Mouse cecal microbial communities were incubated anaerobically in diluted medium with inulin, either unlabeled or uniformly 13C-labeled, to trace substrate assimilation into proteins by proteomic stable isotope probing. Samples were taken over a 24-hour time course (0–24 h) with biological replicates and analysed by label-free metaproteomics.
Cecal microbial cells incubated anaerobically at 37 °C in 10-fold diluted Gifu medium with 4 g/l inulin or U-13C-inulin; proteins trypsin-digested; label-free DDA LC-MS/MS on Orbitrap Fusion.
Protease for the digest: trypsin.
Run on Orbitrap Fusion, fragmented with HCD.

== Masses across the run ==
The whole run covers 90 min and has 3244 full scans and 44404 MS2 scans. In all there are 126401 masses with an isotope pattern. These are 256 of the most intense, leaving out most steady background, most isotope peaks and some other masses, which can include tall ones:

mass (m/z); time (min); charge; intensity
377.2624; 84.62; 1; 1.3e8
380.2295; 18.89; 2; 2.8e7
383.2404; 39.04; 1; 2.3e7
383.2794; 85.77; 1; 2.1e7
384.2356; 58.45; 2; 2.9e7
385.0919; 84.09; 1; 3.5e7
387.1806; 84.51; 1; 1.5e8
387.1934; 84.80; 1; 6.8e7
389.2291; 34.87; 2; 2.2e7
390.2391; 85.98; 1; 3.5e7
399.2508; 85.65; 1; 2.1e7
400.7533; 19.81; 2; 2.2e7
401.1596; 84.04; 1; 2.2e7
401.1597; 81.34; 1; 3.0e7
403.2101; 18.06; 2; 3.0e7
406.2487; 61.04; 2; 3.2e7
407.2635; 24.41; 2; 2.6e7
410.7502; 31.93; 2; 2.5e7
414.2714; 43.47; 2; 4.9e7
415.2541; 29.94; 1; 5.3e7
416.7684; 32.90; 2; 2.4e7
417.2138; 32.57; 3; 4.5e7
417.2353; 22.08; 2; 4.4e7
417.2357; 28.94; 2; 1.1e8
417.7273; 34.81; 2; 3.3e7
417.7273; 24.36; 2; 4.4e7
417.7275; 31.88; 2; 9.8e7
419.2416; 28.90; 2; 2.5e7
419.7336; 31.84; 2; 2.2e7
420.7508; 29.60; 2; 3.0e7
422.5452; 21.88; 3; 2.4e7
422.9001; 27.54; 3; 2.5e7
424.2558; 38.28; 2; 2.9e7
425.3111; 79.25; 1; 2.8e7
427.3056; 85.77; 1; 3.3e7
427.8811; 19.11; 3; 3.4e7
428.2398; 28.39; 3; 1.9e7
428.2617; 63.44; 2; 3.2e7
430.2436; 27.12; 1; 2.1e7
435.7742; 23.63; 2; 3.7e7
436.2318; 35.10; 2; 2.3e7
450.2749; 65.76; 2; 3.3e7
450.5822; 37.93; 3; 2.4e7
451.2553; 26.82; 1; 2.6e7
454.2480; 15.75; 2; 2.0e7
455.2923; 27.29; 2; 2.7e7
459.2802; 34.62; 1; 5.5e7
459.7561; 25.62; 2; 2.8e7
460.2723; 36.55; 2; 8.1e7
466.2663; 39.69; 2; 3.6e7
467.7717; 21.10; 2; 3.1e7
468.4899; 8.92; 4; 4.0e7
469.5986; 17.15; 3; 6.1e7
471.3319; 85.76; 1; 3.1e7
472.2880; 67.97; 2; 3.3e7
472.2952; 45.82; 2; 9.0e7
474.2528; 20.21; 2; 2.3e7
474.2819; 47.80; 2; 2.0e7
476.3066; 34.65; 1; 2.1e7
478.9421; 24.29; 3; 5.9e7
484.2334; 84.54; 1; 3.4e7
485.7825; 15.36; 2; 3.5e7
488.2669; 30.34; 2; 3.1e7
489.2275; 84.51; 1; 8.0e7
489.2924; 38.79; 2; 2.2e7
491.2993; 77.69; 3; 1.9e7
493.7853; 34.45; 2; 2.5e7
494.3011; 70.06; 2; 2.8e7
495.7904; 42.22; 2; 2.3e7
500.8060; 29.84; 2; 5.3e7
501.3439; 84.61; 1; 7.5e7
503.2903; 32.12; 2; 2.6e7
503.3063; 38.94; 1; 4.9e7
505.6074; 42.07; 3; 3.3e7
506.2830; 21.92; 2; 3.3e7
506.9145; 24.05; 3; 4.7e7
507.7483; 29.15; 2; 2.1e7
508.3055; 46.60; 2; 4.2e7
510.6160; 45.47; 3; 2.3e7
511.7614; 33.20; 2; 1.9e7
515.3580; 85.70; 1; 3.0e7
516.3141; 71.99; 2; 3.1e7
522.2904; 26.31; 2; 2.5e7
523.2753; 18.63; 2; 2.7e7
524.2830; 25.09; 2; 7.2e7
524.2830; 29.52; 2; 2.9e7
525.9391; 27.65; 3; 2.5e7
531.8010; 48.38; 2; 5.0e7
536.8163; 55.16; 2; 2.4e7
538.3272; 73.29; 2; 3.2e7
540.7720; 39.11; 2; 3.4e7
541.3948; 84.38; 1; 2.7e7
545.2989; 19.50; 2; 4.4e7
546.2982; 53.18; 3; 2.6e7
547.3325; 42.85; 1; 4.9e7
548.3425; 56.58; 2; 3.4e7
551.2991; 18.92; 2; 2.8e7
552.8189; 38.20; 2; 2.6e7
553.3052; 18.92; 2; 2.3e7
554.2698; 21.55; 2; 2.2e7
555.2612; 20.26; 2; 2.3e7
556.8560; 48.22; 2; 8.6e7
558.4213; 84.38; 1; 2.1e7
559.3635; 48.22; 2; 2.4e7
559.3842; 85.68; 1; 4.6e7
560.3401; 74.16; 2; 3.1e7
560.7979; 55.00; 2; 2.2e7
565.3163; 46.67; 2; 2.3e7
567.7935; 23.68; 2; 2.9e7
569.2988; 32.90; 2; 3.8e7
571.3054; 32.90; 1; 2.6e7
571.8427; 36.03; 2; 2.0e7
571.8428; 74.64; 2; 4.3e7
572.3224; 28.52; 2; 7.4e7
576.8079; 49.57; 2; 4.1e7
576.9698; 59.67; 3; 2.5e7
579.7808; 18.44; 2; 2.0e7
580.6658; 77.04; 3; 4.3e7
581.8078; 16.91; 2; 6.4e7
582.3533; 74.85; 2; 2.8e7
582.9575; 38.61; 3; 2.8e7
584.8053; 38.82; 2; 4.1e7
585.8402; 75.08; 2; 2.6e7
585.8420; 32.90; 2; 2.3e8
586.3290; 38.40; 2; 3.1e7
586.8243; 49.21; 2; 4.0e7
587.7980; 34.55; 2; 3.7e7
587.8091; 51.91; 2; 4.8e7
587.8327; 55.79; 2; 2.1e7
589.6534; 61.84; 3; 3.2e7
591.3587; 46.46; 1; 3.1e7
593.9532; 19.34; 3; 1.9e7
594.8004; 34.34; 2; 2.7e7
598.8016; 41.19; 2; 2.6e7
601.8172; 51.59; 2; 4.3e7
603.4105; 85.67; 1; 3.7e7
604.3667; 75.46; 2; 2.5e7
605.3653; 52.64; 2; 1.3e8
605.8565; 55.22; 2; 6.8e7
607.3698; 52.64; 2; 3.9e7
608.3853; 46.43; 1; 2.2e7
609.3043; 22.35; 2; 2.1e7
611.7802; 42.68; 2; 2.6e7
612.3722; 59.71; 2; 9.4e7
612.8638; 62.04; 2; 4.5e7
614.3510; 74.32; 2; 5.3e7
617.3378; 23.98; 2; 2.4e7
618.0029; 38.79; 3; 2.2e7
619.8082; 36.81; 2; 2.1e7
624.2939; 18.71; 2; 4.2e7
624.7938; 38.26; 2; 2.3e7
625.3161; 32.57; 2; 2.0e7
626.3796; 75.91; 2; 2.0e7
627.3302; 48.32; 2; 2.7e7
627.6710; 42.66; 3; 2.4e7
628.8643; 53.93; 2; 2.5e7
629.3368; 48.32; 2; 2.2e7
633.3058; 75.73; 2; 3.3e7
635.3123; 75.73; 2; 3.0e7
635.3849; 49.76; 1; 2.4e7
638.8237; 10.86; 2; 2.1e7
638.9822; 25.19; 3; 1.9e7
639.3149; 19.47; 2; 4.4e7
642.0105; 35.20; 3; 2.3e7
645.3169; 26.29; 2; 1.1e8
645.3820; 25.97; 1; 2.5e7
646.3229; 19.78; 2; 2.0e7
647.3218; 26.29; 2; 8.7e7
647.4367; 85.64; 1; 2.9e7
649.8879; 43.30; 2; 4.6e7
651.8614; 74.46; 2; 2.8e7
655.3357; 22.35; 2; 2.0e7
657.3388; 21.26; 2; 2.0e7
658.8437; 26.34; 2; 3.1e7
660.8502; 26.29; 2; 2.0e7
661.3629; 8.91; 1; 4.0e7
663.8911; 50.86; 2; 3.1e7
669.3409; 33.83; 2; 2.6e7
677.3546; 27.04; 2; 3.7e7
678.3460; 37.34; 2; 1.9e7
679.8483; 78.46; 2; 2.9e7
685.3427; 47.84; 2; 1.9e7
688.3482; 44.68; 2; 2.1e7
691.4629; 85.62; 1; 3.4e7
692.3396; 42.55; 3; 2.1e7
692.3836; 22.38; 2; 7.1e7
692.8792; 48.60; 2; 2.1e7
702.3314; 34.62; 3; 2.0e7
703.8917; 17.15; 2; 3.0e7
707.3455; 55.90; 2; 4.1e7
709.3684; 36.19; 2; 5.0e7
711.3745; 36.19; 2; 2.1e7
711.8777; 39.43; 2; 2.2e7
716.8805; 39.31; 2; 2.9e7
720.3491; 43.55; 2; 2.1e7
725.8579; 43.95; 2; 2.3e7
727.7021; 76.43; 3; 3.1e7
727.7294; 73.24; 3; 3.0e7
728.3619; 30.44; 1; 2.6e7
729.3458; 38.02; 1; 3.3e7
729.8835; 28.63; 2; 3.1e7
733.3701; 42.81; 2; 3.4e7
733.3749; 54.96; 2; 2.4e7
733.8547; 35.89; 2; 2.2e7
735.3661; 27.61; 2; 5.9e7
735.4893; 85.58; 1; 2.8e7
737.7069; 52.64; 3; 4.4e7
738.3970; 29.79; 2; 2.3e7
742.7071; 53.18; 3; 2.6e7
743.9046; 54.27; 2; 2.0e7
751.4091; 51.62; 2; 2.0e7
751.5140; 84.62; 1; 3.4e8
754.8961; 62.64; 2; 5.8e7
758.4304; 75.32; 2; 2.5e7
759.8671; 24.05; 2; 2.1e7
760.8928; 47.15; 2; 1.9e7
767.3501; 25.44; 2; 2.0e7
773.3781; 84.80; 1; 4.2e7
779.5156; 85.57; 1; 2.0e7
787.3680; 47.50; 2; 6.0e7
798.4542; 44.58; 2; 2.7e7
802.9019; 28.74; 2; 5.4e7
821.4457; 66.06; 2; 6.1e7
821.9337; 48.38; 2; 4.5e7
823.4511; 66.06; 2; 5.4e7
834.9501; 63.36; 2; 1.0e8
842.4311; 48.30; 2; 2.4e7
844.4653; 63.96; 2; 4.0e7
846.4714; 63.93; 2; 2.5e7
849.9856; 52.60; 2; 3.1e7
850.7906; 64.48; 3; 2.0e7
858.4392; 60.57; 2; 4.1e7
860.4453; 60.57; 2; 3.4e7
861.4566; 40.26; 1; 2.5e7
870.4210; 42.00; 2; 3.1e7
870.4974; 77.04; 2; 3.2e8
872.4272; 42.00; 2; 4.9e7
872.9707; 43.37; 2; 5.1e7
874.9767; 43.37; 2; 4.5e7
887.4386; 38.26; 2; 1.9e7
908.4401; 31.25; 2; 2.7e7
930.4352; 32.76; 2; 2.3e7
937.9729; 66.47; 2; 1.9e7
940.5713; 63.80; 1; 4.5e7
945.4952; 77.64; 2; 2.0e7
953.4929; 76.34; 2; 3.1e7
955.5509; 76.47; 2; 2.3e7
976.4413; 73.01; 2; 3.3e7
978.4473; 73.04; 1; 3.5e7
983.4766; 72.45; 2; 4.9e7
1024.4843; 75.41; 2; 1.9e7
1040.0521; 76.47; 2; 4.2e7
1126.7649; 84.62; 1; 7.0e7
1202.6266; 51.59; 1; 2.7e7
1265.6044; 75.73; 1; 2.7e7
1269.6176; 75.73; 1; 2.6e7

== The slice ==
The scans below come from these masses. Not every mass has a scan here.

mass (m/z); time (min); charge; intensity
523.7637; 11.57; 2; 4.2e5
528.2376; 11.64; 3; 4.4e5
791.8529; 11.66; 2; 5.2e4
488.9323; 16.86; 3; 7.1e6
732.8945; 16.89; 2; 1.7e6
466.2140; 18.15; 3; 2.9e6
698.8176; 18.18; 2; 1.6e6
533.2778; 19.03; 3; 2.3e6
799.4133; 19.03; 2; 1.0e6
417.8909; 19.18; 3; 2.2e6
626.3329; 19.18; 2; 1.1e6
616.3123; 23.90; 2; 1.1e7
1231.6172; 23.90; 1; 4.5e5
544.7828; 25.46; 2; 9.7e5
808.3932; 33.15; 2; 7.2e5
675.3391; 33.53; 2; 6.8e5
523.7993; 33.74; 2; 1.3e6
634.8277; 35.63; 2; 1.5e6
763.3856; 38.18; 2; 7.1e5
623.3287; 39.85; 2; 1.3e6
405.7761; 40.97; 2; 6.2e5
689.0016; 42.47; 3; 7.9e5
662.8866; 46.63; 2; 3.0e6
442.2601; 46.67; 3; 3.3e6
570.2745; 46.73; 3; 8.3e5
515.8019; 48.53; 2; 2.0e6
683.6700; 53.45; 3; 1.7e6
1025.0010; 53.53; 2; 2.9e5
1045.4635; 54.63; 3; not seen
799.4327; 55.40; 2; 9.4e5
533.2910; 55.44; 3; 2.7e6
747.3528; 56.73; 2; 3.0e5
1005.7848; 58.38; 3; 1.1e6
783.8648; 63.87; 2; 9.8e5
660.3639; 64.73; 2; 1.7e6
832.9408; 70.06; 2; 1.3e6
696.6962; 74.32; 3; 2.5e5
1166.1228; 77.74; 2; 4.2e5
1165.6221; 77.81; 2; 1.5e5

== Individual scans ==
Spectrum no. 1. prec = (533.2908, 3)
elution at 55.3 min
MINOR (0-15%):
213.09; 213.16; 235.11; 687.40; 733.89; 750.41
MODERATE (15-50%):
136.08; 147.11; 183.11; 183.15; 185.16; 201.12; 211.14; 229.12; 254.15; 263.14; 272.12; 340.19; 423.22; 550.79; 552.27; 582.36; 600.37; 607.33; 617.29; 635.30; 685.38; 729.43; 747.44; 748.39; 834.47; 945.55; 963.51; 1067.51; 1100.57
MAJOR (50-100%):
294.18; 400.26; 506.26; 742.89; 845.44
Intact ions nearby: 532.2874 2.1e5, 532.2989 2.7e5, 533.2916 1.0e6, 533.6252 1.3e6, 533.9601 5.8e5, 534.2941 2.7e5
Proposed sequence: IDGVLHEFSSIPGVK
Probability: 0.99
Next best: n/a
Annotation: 147.11 (y1), 183.15 (IP-CO internal), 185.16 (VL-CO internal), 201.12 (a2), 211.14 (IP internal), 213.16 (VL internal), 229.12 (b2), 235.11 (FS internal), 254.15 (PGV internal), 272.12 (DGV internal), 400.26 (y4), 550.79 (y10^2), 582.36 (y6-H2O), 600.37 (y6), 607.33 (y11^2), 685.38 (y13^2), 687.40 (y7), 733.89 (y14-H2O^2), 742.89 (y14^2), 834.47 (y8), 963.51 (y9), 1067.51 (b10-H2O), 1100.57 (y10)

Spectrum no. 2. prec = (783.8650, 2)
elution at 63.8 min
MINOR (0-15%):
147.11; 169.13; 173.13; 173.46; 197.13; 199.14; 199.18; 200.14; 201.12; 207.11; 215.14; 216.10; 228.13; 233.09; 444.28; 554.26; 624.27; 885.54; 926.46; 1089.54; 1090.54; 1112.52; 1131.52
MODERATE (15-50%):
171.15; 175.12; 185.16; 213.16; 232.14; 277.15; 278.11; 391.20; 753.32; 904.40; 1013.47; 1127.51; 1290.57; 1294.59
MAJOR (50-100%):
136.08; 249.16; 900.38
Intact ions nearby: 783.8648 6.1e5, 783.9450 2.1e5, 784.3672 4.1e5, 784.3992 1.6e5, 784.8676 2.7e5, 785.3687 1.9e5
Proposed sequence: YIYNIFENYDGR
Probability: 0.99
Next best: n/a
Annotation: 136.08 (immonium Y), 175.12 (y1), 200.14 (NI-CO internal), 228.13 (NI internal), 232.14 (y2), 249.16 (a2), 277.15 (b2), 278.11 (YN internal), 391.20 (IYN internal), 554.26 (b4), 624.27 (y5), 753.32 (y6), 900.38 (y7), 1013.47 (y8), 1127.51 (y9), 1290.57 (y10)

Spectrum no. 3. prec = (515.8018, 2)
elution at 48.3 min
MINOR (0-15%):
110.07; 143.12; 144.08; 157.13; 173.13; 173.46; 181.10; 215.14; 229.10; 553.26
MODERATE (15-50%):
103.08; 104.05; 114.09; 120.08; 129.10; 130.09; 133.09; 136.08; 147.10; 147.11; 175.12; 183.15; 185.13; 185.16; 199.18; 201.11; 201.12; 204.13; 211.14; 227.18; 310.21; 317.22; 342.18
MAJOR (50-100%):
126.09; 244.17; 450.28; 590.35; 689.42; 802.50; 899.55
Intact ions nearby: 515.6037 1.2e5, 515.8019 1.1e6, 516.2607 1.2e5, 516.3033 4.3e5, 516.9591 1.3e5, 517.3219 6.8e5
Proposed sequence: MPLVSSVLGK
Probability: 0.99
Next best: n/a
Annotation: 104.05 (immonium M), 129.10 (y1-H2O), 130.09 (y1-NH3), 147.11 (y1), 183.15 (PL-CO internal), 201.11 (a2), 204.13 (y2), 211.14 (PL internal), 229.10 (b2), 310.21 (PLV internal), 317.22 (y3), 342.18 (b3), 450.28 (y9^2), 590.35 (y6), 689.42 (y7), 802.50 (y8), 899.55 (y9)

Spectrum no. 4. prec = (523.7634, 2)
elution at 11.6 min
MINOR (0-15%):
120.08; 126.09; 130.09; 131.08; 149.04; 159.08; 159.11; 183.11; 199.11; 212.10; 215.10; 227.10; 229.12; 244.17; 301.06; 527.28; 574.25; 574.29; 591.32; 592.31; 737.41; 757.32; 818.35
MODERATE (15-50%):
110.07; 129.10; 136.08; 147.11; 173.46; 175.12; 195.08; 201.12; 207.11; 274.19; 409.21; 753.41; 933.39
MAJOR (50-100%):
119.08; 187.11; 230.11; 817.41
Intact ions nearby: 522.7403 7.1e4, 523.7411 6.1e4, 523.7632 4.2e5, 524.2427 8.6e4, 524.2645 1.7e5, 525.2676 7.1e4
Proposed sequence: TQPESLM[+15.9949]PK
Probability: 0.98
Next best: n/a
Annotation: 129.10 (y1-H2O), 130.09 (y1-NH3), 147.11 (y1), 212.10 (b2-H2O), 230.11 (b2), 244.17 (y2), 409.21 (y7^2), 574.25 (PESLM[+15.9949] internal), 574.29 (y5-NH3), 591.32 (y5), 753.41 (y7-CH4SO), 817.41 (y7)

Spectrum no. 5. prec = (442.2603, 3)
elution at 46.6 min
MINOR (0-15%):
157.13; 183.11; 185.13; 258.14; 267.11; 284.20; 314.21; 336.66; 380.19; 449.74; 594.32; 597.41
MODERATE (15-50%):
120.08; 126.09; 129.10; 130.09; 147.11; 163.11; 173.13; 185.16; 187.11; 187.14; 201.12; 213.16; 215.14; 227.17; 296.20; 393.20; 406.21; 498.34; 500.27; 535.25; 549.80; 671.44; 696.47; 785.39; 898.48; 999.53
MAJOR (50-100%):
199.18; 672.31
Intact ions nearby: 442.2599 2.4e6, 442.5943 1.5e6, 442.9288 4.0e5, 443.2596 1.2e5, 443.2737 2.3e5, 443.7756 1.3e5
Proposed sequence: IIVTLLHEMQK
Probability: 0.98
Next best: n/a
Annotation: 129.10 (y1-H2O), 130.09 (y1-NH3), 147.11 (y1), 173.13 (VT-CO internal), 183.11 (VT-H2O internal), 185.16 (IV-CO internal), 187.14 (TL-CO internal), 199.18 (a2), 201.12 (VT internal), 213.16 (IV internal), 215.14 (TL internal), 227.17 (b2), 258.14 (y2-NH3), 267.11 (HE internal), 296.20 (IVT-H2O internal), 314.21 (IVT internal), 336.66 (y5^2), 380.19 (LHE internal), 393.20 (y6^2), 406.21 (y3), 449.74 (y7^2), 500.27 (y8^2), 535.25 (y4), 549.80 (y9^2), 672.31 (y5), 785.39 (y6), 898.48 (y7), 999.53 (y8)

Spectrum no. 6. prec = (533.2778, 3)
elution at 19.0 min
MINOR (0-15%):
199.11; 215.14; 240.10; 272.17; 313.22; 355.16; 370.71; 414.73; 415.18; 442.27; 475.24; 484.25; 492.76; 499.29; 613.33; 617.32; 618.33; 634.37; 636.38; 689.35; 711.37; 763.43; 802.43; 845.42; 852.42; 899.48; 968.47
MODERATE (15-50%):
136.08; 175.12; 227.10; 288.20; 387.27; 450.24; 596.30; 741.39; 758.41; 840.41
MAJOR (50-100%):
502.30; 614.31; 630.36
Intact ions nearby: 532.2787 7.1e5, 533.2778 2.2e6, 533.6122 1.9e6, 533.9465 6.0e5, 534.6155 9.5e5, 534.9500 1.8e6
Proposed sequence: KALEGDPEQQDVIR
Probability: 0.99
Next best: n/a
Annotation: 175.12 (y1), 199.11 (PE-CO internal), 227.10 (PE internal), 288.20 (y2), 313.22 (b3), 355.16 (PEQ internal), 370.71 (y6-H2O^2), 387.27 (y3), 415.18 (LEGD internal), 442.27 (b4), 484.25 (y8-NH3^2), 492.76 (y8^2), 499.29 (b5), 502.30 (y4), 596.30 (b6-H2O), 613.33 (y5-NH3), 614.31 (b6), 630.36 (y5), 711.37 (b7), 741.39 (y6-NH3), 758.41 (y6), 840.41 (b8), 968.47 (b9)

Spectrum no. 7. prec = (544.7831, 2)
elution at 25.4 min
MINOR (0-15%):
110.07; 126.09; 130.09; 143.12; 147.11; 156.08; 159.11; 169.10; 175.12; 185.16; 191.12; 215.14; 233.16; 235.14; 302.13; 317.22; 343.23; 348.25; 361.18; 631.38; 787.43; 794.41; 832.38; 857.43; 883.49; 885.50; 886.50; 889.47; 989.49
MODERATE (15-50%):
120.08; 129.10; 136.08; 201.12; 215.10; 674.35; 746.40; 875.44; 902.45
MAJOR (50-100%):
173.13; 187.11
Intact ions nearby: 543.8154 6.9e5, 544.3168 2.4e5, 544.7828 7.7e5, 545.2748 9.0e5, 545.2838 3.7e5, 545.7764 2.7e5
Proposed sequence: VSDIEALGER
Probability: 0.99
Next best: n/a
Annotation: 159.11 (a2), 169.10 (b2-H2O), 175.12 (y1), 187.11 (b2), 302.13 (b3), 361.18 (y3), 674.35 (y6), 787.43 (y7), 902.45 (y8), 989.49 (y9)

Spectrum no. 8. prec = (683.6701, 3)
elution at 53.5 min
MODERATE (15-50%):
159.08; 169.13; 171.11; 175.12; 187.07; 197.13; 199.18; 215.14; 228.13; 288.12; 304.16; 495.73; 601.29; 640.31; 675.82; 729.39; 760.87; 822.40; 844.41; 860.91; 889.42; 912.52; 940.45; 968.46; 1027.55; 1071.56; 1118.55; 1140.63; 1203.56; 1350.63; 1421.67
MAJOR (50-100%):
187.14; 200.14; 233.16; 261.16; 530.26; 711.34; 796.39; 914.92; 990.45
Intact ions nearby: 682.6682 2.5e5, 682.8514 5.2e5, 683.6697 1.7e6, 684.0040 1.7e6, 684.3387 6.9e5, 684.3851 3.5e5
Proposed sequence: LGTGEAVAFDMIDKAPEER
Probability: 0.99
Next best: n/a
Annotation: 171.11 (b2), 175.12 (y1), 288.12 (TGE internal), 304.16 (y2), 530.26 (y4), 601.29 (y5), 675.82 (y11^2), 711.34 (y12^2), 729.39 (y6), 760.87 (y13^2), 796.39 (y14^2), 844.41 (y7), 860.91 (y15^2), 889.42 (y16^2), 968.46 (y18^2), 1203.56 (y10), 1350.63 (y11), 1421.67 (y12)

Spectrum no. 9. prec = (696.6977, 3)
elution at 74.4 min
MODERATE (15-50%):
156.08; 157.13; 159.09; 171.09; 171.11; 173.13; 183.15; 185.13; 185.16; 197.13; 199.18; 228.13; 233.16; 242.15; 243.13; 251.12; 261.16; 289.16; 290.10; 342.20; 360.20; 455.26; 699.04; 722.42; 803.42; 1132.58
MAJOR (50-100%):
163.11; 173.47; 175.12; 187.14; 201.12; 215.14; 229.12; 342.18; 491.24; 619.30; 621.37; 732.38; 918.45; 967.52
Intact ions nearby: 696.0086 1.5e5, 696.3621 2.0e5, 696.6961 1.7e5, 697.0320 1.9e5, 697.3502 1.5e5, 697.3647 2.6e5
Proposed sequence: VNQIGTLTETLDAIQMANR
Probability: 0.99
Next best: n/a
Annotation: 175.12 (y1), 289.16 (y2), 342.18 (b3), 360.20 (y3), 455.26 (b4), 491.24 (y4), 619.30 (y5), 732.38 (y6), 803.42 (y7), 918.45 (y8), 1132.58 (y10)

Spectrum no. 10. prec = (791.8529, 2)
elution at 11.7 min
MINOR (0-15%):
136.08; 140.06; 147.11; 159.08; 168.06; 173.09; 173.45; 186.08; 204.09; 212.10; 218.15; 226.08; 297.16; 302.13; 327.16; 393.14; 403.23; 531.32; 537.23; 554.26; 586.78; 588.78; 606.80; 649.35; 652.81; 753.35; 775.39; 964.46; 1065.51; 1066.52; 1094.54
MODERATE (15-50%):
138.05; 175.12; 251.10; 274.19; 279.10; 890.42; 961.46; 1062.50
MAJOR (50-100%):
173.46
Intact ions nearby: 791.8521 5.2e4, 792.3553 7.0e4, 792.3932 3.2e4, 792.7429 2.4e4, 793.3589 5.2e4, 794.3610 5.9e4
Proposed sequence: DYNQTADEDKEVR
Probability: 0.99
Next best: n/a
Annotation: 136.08 (immonium Y), 173.09 (TA internal), 175.12 (y1), 251.10 (a2), 274.19 (y2), 279.10 (b2), 393.14 (b3), 403.23 (y3), 531.32 (y4), 586.78 (y10-H2O^2), 652.81 (y11^2), 775.39 (y6), 890.42 (y7), 961.46 (y8), 1062.50 (y9)

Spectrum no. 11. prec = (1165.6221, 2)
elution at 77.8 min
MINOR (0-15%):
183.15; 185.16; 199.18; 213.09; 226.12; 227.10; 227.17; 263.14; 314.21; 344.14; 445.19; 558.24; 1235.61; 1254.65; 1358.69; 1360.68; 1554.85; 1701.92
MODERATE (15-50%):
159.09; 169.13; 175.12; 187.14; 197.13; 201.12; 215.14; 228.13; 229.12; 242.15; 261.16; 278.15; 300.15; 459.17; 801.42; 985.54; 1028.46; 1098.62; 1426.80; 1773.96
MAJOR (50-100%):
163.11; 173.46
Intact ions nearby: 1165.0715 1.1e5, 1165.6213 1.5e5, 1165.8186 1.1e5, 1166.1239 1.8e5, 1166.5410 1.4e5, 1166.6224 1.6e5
Proposed sequence: TIDDIAFQTNILALNAAVEAAR
Probability: 0.90
Next best: n/a
Annotation: 175.12 (y1), 187.14 (a2), 197.13 (b2-H2O), 215.14 (b2), 242.15 (AAV internal), 300.15 (DIA internal), 344.14 (IDD internal), 445.19 (b4), 801.42 (y8), 985.54 (y10), 1098.62 (y11), 1426.80 (y14), 1554.85 (y15), 1701.92 (y16)

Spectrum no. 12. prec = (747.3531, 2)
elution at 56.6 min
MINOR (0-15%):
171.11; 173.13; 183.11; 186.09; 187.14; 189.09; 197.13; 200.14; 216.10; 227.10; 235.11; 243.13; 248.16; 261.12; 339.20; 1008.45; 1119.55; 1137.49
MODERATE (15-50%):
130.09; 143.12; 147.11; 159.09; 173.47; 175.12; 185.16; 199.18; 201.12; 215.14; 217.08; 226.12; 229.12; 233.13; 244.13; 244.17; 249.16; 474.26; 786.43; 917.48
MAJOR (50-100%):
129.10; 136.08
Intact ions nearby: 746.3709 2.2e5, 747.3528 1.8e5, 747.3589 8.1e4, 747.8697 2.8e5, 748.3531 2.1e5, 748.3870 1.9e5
Proposed sequence: DKLEAMYADYFK
Probability: 0.90
Next best: n/a
Annotation: 129.10 (y1-H2O), 130.09 (y1-NH3), 136.08 (immonium Y), 147.11 (y1), 226.12 (b2-H2O), 227.10 (b2-NH3), 244.13 (b2), 339.20 (b3-H2O), 1008.45 (y8), 1137.49 (y9)

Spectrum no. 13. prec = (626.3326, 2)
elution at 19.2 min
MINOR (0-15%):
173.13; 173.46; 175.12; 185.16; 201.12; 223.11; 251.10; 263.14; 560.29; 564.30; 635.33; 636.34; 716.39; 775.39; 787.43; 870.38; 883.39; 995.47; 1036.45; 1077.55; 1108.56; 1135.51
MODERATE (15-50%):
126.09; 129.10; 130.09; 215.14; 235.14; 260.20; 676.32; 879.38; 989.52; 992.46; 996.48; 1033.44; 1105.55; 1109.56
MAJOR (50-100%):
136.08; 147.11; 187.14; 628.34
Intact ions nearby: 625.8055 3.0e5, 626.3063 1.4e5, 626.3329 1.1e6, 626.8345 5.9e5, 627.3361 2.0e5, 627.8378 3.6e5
Proposed sequence: YVTDRDEILK
Probability: 0.90
Next best: n/a
Annotation: 129.10 (y1-H2O), 130.09 (y1-NH3), 136.08 (immonium Y), 147.11 (y1), 173.13 (VT-CO internal), 201.12 (VT internal), 235.14 (a2), 260.20 (y2), 263.14 (b2), 879.38 (b7), 989.52 (y8), 992.46 (b8), 1077.55 (a9), 1105.55 (b9)

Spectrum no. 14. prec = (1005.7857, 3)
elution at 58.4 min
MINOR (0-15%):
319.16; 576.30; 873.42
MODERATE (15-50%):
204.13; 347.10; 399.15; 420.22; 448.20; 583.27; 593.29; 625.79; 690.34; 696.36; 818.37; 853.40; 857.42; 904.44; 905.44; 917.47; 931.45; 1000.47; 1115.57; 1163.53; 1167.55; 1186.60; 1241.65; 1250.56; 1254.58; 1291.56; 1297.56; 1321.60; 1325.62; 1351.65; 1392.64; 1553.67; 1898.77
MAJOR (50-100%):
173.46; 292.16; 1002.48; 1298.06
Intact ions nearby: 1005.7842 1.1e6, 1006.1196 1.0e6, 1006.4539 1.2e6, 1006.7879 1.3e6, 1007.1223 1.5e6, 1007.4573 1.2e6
Proposed sequence: AGYKPGEDIAIAC[+57.0215]DC[+57.0215]AASYFYNKEDGK isolated at M+2
Probability: 0.99
Next best: n/a
Annotation: 204.13 (y2), 292.16 (YK internal), 319.16 (y3), 347.10 (AC[+57.0215]D internal), 399.15 (PGED internal), 420.22 (b4), 448.20 (y4), 576.30 (y5), 583.27 (PGEDIA internal), 625.79 (y10^2), 690.34 (y6), 818.37 (b8), 853.40 (y7), 931.45 (b9), 1000.47 (y8), 1002.48 (b10), 1115.57 (b11), 1163.53 (y9), 1186.60 (b12), 1250.56 (y10), 1297.56 (y23^2), 1298.06 (y23^2 13C), 1321.60 (y11), 1392.64 (y12), 1898.77 (y16)

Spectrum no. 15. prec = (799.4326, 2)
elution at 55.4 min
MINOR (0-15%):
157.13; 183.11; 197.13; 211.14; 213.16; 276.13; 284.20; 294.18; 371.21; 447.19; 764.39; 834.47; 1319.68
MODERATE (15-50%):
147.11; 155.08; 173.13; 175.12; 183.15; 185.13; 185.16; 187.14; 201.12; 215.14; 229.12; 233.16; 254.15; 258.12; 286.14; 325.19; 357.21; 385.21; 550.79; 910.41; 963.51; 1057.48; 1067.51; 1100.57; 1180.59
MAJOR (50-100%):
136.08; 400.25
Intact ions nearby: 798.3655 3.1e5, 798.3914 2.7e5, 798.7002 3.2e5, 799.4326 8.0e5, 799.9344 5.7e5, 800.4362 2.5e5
Same neutral mass as scan 1, in a different charge state and at about the same time. The peaks in common include scan 1's b2, y1, y4, y8, y9, y10 and y10^2.
Proposed sequence: IDGVLHEFSSIPGVK
Probability: 0.99
Next best: n/a
Annotation: 147.11 (y1), 155.08 (PG internal), 183.15 (IP-CO internal), 185.16 (VL-CO internal), 201.12 (a2), 211.14 (IP internal), 213.16 (VL internal), 229.12 (b2), 254.15 (PGV internal), 286.14 (b3), 357.21 (a4), 385.21 (b4), 400.25 (y4), 550.79 (y10^2), 764.39 (b7), 834.47 (y8), 963.51 (y9), 1067.51 (b10-H2O), 1100.57 (y10), 1180.59 (b11-H2O)

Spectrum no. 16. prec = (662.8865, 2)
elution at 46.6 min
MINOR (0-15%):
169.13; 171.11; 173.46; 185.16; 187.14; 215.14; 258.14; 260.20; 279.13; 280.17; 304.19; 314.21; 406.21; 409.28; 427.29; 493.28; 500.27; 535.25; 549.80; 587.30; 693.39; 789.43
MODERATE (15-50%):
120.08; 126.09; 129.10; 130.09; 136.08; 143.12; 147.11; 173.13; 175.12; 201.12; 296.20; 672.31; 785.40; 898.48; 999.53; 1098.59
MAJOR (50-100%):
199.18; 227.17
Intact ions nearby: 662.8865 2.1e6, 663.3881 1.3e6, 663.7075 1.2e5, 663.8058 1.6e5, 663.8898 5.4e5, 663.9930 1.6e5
Same neutral mass as scan 5, at another charge and at about the same time. The peaks in common include scan 5's y3, y4, y5, y6, y7, y8, y8^2 and y9^2.
Proposed sequence: IIVTLLHEMQK
Probability: 0.98
Next best: n/a
Annotation: 129.10 (y1-H2O), 130.09 (y1-NH3), 147.11 (y1), 173.13 (VT-CO internal), 187.14 (TL-CO internal), 199.18 (a2), 201.12 (VT internal), 215.14 (TL internal), 227.17 (b2), 258.14 (y2-NH3), 296.20 (IVT-H2O internal), 314.21 (IVT internal), 406.21 (y3), 409.28 (b4-H2O), 427.29 (b4), 493.28 (LLHE internal), 500.27 (y8^2), 535.25 (y4), 549.80 (y9^2), 672.31 (y5), 785.40 (y6), 898.48 (y7), 999.53 (y8), 1098.59 (y9)

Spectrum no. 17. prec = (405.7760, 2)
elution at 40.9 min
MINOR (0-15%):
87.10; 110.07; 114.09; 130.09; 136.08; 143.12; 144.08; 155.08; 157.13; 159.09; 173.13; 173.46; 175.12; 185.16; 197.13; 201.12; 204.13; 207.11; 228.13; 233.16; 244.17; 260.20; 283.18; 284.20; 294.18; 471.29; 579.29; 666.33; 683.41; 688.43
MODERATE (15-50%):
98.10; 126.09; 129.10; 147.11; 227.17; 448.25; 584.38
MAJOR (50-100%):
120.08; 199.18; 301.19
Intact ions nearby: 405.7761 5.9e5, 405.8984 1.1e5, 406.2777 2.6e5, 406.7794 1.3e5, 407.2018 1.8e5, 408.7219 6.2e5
Proposed sequence: LLIGIPGK
Probability: 0.40
Next best: ILLGLPGK, probability 0.40; something unlisted, probability 0.20
Annotation for the first candidate: 129.10 (y1-H2O), 130.09 (y1-NH3), 147.11 (y1), 155.08 (PG internal), 199.18 (a2), 204.13 (y2), 227.17 (b2), 283.18 (y3-H2O), 284.20 (LIG internal), 301.19 (y3), 471.29 (y5), 584.38 (y6)

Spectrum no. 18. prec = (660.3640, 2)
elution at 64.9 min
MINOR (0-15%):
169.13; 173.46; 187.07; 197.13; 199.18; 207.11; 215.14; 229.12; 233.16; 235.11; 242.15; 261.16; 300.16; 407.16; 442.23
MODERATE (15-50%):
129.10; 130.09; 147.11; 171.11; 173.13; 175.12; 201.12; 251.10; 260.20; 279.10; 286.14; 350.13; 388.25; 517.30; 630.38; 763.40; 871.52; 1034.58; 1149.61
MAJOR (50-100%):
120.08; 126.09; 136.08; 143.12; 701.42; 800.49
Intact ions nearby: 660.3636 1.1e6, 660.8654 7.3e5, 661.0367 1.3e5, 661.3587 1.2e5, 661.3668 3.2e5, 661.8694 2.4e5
Proposed sequence: GIDYAVALEGALK
Probability: 0.99
Next best: n/a
Annotation: 129.10 (y1-H2O), 130.09 (y1-NH3), 136.08 (immonium Y), 143.12 (a2), 147.11 (y1), 171.11 (b2), 187.07 (EG internal), 201.12 (ID-CO internal), 207.11 (YA-CO internal), 229.12 (ID internal), 235.11 (YA internal), 242.15 (AVA internal), 251.10 (DY-CO internal), 260.20 (y2), 279.10 (DY internal), 286.14 (b3), 300.16 (LEG internal), 350.13 (DYA internal), 388.25 (y4), 517.30 (y5), 630.38 (y6), 701.42 (y7), 800.49 (y8), 871.52 (y9), 1034.58 (y10), 1149.61 (y11)

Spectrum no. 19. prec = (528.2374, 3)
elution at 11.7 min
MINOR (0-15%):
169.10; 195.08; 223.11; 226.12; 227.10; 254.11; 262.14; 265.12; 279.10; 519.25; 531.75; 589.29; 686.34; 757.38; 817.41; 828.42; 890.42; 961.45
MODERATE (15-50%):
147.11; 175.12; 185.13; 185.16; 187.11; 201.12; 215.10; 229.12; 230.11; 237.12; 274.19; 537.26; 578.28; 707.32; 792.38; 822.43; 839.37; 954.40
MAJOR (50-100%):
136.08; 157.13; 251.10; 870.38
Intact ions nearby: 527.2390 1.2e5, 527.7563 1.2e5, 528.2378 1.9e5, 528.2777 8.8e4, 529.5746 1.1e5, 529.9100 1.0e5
The same neutral mass as scan 10, in a different charge state and at about the same time. The peaks in common include scan 10's b2, y1, y2, y7 and y8.
Proposed sequence: DYNQTADEDKEVR
Probability: 0.99
Next best: n/a
Annotation: 136.08 (immonium Y), 175.12 (y1), 251.10 (a2), 274.19 (y2), 279.10 (b2), 531.75 (y9^2), 757.38 (y6-H2O), 890.42 (y7), 961.45 (y8)

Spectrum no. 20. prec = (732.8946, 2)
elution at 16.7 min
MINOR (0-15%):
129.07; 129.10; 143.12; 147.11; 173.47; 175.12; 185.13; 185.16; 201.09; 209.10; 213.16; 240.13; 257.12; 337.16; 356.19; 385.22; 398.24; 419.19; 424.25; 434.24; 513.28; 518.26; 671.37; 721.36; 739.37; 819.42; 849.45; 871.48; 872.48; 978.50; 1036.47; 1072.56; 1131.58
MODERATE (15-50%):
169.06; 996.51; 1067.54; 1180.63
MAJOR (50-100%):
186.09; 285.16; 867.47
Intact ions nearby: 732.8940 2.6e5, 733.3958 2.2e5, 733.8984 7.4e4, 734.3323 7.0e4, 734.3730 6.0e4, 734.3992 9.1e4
Proposed sequence: GQVLAEPGSIQTHK
Probability: 0.99
Next best: n/a
Annotation: 129.10 (y1-H2O), 147.11 (y1), 169.06 (b2-NH3), 185.13 (LA internal), 185.16 (VL-CO internal), 186.09 (b2), 201.09 (AE internal), 213.16 (VL internal), 285.16 (b3), 385.22 (y3), 398.24 (b4), 434.24 (y8^2), 513.28 (y4), 849.45 (y8-H2O), 867.47 (y8), 978.50 (y9-H2O), 996.51 (y9), 1067.54 (y10), 1180.63 (y11)

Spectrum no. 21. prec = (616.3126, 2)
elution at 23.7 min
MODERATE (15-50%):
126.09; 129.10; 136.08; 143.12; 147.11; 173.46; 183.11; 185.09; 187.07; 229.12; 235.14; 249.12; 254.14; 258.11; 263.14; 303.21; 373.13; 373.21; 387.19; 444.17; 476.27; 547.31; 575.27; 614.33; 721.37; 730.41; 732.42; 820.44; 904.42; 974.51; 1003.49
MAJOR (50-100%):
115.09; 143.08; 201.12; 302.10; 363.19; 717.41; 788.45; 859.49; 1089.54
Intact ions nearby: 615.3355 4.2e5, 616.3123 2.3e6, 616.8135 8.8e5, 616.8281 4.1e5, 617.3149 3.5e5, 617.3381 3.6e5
Proposed sequence: AADDAAGLAISEK
Probability: 0.99
Next best: n/a
Annotation: 115.09 (a2), 129.10 (y1-H2O), 143.08 (b2), 147.11 (y1), 183.11 (IS-H2O internal), 187.07 (AD internal), 201.12 (IS internal), 258.11 (b3), 302.10 (ADD internal), 363.19 (y3), 373.13 (b4), 444.17 (b5), 476.27 (y4), 547.31 (y5), 717.41 (y7), 788.45 (y8), 859.49 (y9), 974.51 (y10), 1089.54 (y11)

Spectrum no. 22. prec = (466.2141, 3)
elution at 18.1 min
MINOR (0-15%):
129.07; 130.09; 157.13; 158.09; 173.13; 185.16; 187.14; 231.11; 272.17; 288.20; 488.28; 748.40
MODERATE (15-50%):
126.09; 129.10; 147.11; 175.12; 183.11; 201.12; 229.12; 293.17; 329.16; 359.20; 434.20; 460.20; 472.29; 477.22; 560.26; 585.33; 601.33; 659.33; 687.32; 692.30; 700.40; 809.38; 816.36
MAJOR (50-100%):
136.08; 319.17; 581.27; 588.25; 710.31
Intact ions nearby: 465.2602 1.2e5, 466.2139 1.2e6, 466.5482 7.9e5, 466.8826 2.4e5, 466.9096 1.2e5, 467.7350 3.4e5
Proposed sequence: RGDMQVEFDGSR
Probability: 0.99
Next best: n/a
Annotation: 158.09 (y1-NH3), 175.12 (y1), 201.12 (VE-CO internal), 229.12 (VE internal), 319.17 (y3), 329.16 (b3), 434.20 (y4), 460.20 (b4), 560.26 (a5), 581.27 (y5), 588.25 (b5), 659.33 (a6), 687.32 (b6), 692.30 (y6-H2O), 710.31 (y6), 809.38 (y7), 816.36 (b7)

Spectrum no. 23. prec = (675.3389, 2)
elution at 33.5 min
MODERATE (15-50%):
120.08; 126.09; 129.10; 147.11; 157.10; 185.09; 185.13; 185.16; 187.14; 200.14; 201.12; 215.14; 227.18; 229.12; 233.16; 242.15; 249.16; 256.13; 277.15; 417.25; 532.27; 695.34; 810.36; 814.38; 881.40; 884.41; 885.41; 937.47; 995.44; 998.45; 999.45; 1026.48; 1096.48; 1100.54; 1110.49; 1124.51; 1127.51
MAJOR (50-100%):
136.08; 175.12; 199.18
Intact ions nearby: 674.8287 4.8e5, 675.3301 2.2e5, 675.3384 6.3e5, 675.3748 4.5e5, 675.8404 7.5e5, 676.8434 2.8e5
Proposed sequence: LLQNADYDIER
Probability: 0.50
Next best: LLQNADYDLER, probability 0.50
Annotation for the first candidate: 136.08 (immonium Y), 175.12 (y1), 199.18 (a2), 227.18 (b2), 417.25 (y3), 532.27 (y4), 695.34 (y5), 810.36 (y6), 881.40 (y7), 995.44 (y8)

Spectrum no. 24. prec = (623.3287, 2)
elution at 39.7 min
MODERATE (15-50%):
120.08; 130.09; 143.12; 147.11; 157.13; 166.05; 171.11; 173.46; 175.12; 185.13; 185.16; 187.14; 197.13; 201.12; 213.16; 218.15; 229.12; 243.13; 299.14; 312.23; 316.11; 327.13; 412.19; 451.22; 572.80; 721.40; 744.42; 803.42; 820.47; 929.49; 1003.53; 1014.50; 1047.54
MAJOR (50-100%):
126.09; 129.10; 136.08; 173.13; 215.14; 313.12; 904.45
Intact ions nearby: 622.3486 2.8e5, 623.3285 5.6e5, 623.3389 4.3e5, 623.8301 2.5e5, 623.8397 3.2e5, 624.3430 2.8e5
Proposed sequence: ELVC[+57.0215]GDIGAIAK
Probability: 0.90
Next best: n/a
Annotation: 129.10 (y1-H2O), 130.09 (y1-NH3), 147.11 (y1), 201.12 (y2-NH3), 215.14 (a2), 218.15 (y2), 243.13 (b2), 744.42 (y8), 904.45 (y9), 1003.53 (y10)

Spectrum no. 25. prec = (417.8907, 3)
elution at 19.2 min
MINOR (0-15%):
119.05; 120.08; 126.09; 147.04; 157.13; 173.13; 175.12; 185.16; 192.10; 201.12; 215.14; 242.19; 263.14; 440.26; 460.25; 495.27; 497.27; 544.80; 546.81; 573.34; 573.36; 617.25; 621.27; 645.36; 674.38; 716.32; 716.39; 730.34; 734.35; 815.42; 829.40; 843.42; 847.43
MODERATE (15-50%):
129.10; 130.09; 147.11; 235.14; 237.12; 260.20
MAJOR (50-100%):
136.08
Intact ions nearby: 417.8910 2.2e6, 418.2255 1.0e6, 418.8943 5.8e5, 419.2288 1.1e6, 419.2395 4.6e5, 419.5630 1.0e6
The same neutral mass as scan 13, at another charge and at about the same time. Recurring here: that scan's b2, y1 and y2.
Proposed sequence: YVTDRDEILK
Probability: 0.90
Next best: n/a
Annotation: 129.10 (y1-H2O), 130.09 (y1-NH3), 136.08 (immonium Y), 147.11 (y1), 173.13 (VT-CO internal), 201.12 (VT internal), 235.14 (a2), 242.19 (y2-H2O), 260.20 (y2), 263.14 (b2), 495.27 (y8^2), 544.80 (y9^2)

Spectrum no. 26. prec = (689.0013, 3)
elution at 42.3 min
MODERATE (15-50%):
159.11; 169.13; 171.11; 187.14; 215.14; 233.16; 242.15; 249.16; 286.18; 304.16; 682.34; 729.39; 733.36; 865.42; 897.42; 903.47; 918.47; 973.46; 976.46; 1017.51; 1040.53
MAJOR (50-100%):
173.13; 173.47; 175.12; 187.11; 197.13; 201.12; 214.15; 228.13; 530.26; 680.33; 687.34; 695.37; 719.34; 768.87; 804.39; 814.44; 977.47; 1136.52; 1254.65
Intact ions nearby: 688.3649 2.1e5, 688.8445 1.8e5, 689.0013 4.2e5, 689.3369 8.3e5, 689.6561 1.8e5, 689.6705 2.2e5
Relative to scan 8, the neutral mass is about 15.99 Da heavier. The peaks in common include that scan's b2, y1, y2, y4 and y6. Shifted by that mass, divided by the ion's charge: scan 8's y12^2 to 719.34, y13^2 to 768.87, y14^2 to 804.39, y16^2 to 897.42, y18^2 to 976.46.
Proposed sequence: LGTGEAVAFDM[+15.9949]IDKAPEER
Probability: 0.99
Next best: n/a
Annotation: 171.11 (b2), 175.12 (y1), 242.15 (AVA internal), 304.16 (y2), 530.26 (y4), 687.34 (y12-CH4SO^2), 719.34 (y12^2), 729.39 (y6), 768.87 (y13^2), 804.39 (y14^2), 865.42 (y16-CH4SO^2), 897.42 (y16^2), 976.46 (y18^2)

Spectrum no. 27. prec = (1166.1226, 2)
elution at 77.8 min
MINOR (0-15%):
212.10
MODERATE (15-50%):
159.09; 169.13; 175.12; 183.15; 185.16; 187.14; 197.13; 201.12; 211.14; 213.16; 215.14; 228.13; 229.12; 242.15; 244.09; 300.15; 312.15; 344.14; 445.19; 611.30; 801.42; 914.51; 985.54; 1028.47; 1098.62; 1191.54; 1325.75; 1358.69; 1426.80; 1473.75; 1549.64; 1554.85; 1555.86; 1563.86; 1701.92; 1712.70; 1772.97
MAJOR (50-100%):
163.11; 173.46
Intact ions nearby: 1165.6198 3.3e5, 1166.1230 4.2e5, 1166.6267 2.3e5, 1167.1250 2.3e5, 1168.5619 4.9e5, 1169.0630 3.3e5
Proposed sequence: TIDDIAFQTNILALNAAVEAAR isolated at M+1
Probability: 0.99
Next best: n/a
Annotation: 175.12 (y1), 187.14 (a2), 197.13 (b2-H2O), 201.12 (ID-CO internal), 215.14 (b2), 228.13 (NI internal), 229.12 (ID internal), 242.15 (AAV internal), 300.15 (DIA internal), 312.15 (b3-H2O), 344.14 (IDD internal), 445.19 (b4), 611.30 (b6-H2O), 801.42 (y8), 914.51 (y9), 985.54 (y10), 1098.62 (y11), 1325.75 (y13), 1426.80 (y14), 1554.85 (y15), 1555.86 (y15 13C), 1701.92 (y16), 1772.97 (y17)

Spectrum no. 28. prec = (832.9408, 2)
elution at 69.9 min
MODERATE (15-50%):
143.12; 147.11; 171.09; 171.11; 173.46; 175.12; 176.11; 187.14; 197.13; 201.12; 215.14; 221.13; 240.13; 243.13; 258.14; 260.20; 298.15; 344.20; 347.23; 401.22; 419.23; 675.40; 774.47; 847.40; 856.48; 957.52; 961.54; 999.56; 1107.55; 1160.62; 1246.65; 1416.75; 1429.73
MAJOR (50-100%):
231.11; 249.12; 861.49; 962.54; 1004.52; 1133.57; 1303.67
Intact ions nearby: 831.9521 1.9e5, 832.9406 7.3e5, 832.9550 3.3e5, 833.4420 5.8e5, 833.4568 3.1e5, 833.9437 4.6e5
Proposed sequence: FTIGIEDDVTNLSLK
Probability: 0.99
Next best: n/a
Annotation: 143.12 (IG-CO internal), 147.11 (y1), 171.11 (IG internal), 187.14 (TI-CO internal), 197.13 (TI-H2O internal), 201.12 (VT internal), 215.14 (TI internal), 221.13 (a2), 231.11 (b2-H2O), 243.13 (IE internal), 249.12 (b2), 260.20 (y2), 344.20 (b3-H2O), 347.23 (y3), 401.22 (b4-H2O), 419.23 (b4), 675.40 (y6), 774.47 (y7), 1004.52 (y9), 1133.57 (y10), 1246.65 (y11), 1303.67 (y12), 1416.75 (y13)

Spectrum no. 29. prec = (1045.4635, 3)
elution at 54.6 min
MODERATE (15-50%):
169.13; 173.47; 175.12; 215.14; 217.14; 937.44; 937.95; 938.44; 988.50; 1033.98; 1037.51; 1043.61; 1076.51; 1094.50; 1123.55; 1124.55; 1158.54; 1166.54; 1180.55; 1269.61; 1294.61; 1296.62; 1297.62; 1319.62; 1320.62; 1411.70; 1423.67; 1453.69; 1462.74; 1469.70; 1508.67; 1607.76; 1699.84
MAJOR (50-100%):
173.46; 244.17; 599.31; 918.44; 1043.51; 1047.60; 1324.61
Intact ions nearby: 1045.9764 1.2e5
Proposed sequence: not identified

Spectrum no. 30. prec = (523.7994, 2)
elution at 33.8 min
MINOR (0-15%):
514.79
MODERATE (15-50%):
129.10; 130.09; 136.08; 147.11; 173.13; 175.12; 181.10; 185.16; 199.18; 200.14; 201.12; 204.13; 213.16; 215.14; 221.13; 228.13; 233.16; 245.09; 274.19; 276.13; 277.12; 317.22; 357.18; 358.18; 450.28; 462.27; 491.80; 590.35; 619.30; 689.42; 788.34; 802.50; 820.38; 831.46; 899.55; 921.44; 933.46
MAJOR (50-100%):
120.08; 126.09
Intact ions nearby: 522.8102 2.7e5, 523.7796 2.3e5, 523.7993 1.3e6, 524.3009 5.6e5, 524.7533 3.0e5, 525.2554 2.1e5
Against scan 3, the neutral mass is about 16.00 Da heavier. Recurring here: that scan's y1, y2, y3, y6, y7, y8, y9 and y9^2. Shifted by that mass: that scan's b2 to 245.09, b3 to 358.18.
Proposed sequence: M[+15.9949]PLVSSVLGK
Probability: 0.99
Next best: n/a
Annotation: 129.10 (y1-H2O), 130.09 (y1-NH3), 147.11 (y1), 181.10 (b2-CH4SO), 204.13 (y2), 245.09 (b2), 317.22 (y3), 358.18 (b3), 450.28 (y9^2), 491.80 (precursor-CH4SO^2), 514.79 (precursor-H2O^2), 590.35 (y6), 689.42 (y7), 802.50 (y8), 899.55 (y9)

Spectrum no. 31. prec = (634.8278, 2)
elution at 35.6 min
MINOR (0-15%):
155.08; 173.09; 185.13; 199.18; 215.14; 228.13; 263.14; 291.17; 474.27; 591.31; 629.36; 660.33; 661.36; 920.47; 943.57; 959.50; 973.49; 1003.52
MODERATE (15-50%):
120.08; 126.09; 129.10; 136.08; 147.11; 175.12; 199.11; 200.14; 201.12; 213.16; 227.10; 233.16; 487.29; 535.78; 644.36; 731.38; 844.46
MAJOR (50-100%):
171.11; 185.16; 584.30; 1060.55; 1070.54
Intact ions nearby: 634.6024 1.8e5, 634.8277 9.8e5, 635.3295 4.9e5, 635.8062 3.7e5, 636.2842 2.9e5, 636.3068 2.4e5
Proposed sequence: TPPELAADIADR
Probability: 0.99
Next best: n/a
Annotation: 171.11 (a2), 175.12 (y1), 199.11 (b2), 474.27 (y4), 535.78 (y10^2), 584.30 (y11^2), 591.31 (b6-H2O), 660.33 (y6), 844.46 (y8), 973.49 (y9), 1070.54 (y10)

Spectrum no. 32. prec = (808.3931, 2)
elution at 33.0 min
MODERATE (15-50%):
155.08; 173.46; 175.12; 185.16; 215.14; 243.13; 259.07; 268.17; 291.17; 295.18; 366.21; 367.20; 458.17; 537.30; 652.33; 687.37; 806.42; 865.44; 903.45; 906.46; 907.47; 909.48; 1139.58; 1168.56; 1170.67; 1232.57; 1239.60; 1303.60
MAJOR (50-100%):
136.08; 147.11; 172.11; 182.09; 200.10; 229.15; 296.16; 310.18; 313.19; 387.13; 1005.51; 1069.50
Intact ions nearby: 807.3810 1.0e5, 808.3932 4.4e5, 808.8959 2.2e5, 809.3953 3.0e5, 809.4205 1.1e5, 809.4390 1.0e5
Proposed sequence: QAIAYGM[+15.9949]NVDQVYK
Probability: 0.99
Next best: n/a
Annotation: 136.08 (immonium Y), 147.11 (y1), 172.11 (a2), 182.09 (b2-H2O), 200.10 (b2), 295.18 (b3-H2O), 296.16 (b3-NH3), 310.18 (y2), 313.19 (b3), 366.21 (b4-H2O), 367.20 (b4-NH3), 537.30 (y4), 652.33 (y5), 865.44 (y7), 1069.50 (y9), 1168.56 (y10-CH4SO), 1232.57 (y10), 1239.60 (y11-CH4SO), 1303.60 (y11)

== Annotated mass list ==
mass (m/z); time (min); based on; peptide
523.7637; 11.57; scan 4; TQPESLM[+15.9949]PK
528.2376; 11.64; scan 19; DYNQTADEDKEVR
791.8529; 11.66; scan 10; DYNQTADEDKEVR
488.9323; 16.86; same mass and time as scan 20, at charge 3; GQVLAEPGSIQTHK
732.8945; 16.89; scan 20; GQVLAEPGSIQTHK
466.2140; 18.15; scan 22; RGDMQVEFDGSR
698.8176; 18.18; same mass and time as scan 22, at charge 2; RGDMQVEFDGSR
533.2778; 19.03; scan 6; KALEGDPEQQDVIR
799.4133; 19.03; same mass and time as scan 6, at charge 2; KALEGDPEQQDVIR
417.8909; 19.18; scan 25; YVTDRDEILK
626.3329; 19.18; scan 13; YVTDRDEILK
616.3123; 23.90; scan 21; AADDAAGLAISEK
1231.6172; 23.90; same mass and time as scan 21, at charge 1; AADDAAGLAISEK
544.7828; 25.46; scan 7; VSDIEALGER
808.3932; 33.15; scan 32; QAIAYGM[+15.9949]NVDQVYK
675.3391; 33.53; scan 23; LLQNADYDIER (I or L uncertain)
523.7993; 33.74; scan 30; M[+15.9949]PLVSSVLGK
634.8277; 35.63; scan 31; TPPELAADIADR
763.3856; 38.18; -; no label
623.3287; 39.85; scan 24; ELVC[+57.0215]GDIGAIAK
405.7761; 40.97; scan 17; LLIGIPGK (I or L uncertain)
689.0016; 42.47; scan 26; LGTGEAVAFDM[+15.9949]IDKAPEER
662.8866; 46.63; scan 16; IIVTLLHEMQK
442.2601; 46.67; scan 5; IIVTLLHEMQK
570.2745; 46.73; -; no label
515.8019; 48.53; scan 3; MPLVSSVLGK
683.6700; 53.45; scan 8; LGTGEAVAFDMIDKAPEER
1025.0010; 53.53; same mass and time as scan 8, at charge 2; LGTGEAVAFDMIDKAPEER
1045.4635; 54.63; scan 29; no label
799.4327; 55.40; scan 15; IDGVLHEFSSIPGVK
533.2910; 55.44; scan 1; IDGVLHEFSSIPGVK
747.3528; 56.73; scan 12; DKLEAMYADYFK
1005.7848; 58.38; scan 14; AGYKPGEDIAIAC[+57.0215]DC[+57.0215]AASYFYNKEDGK isolated at M+2
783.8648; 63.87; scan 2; YIYNIFENYDGR
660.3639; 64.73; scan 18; GIDYAVALEGALK
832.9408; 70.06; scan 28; FTIGIEDDVTNLSLK
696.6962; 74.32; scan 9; VNQIGTLTETLDAIQMANR
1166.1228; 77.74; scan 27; TIDDIAFQTNILALNAAVEAAR isolated at M+1
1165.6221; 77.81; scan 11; TIDDIAFQTNILALNAAVEAAR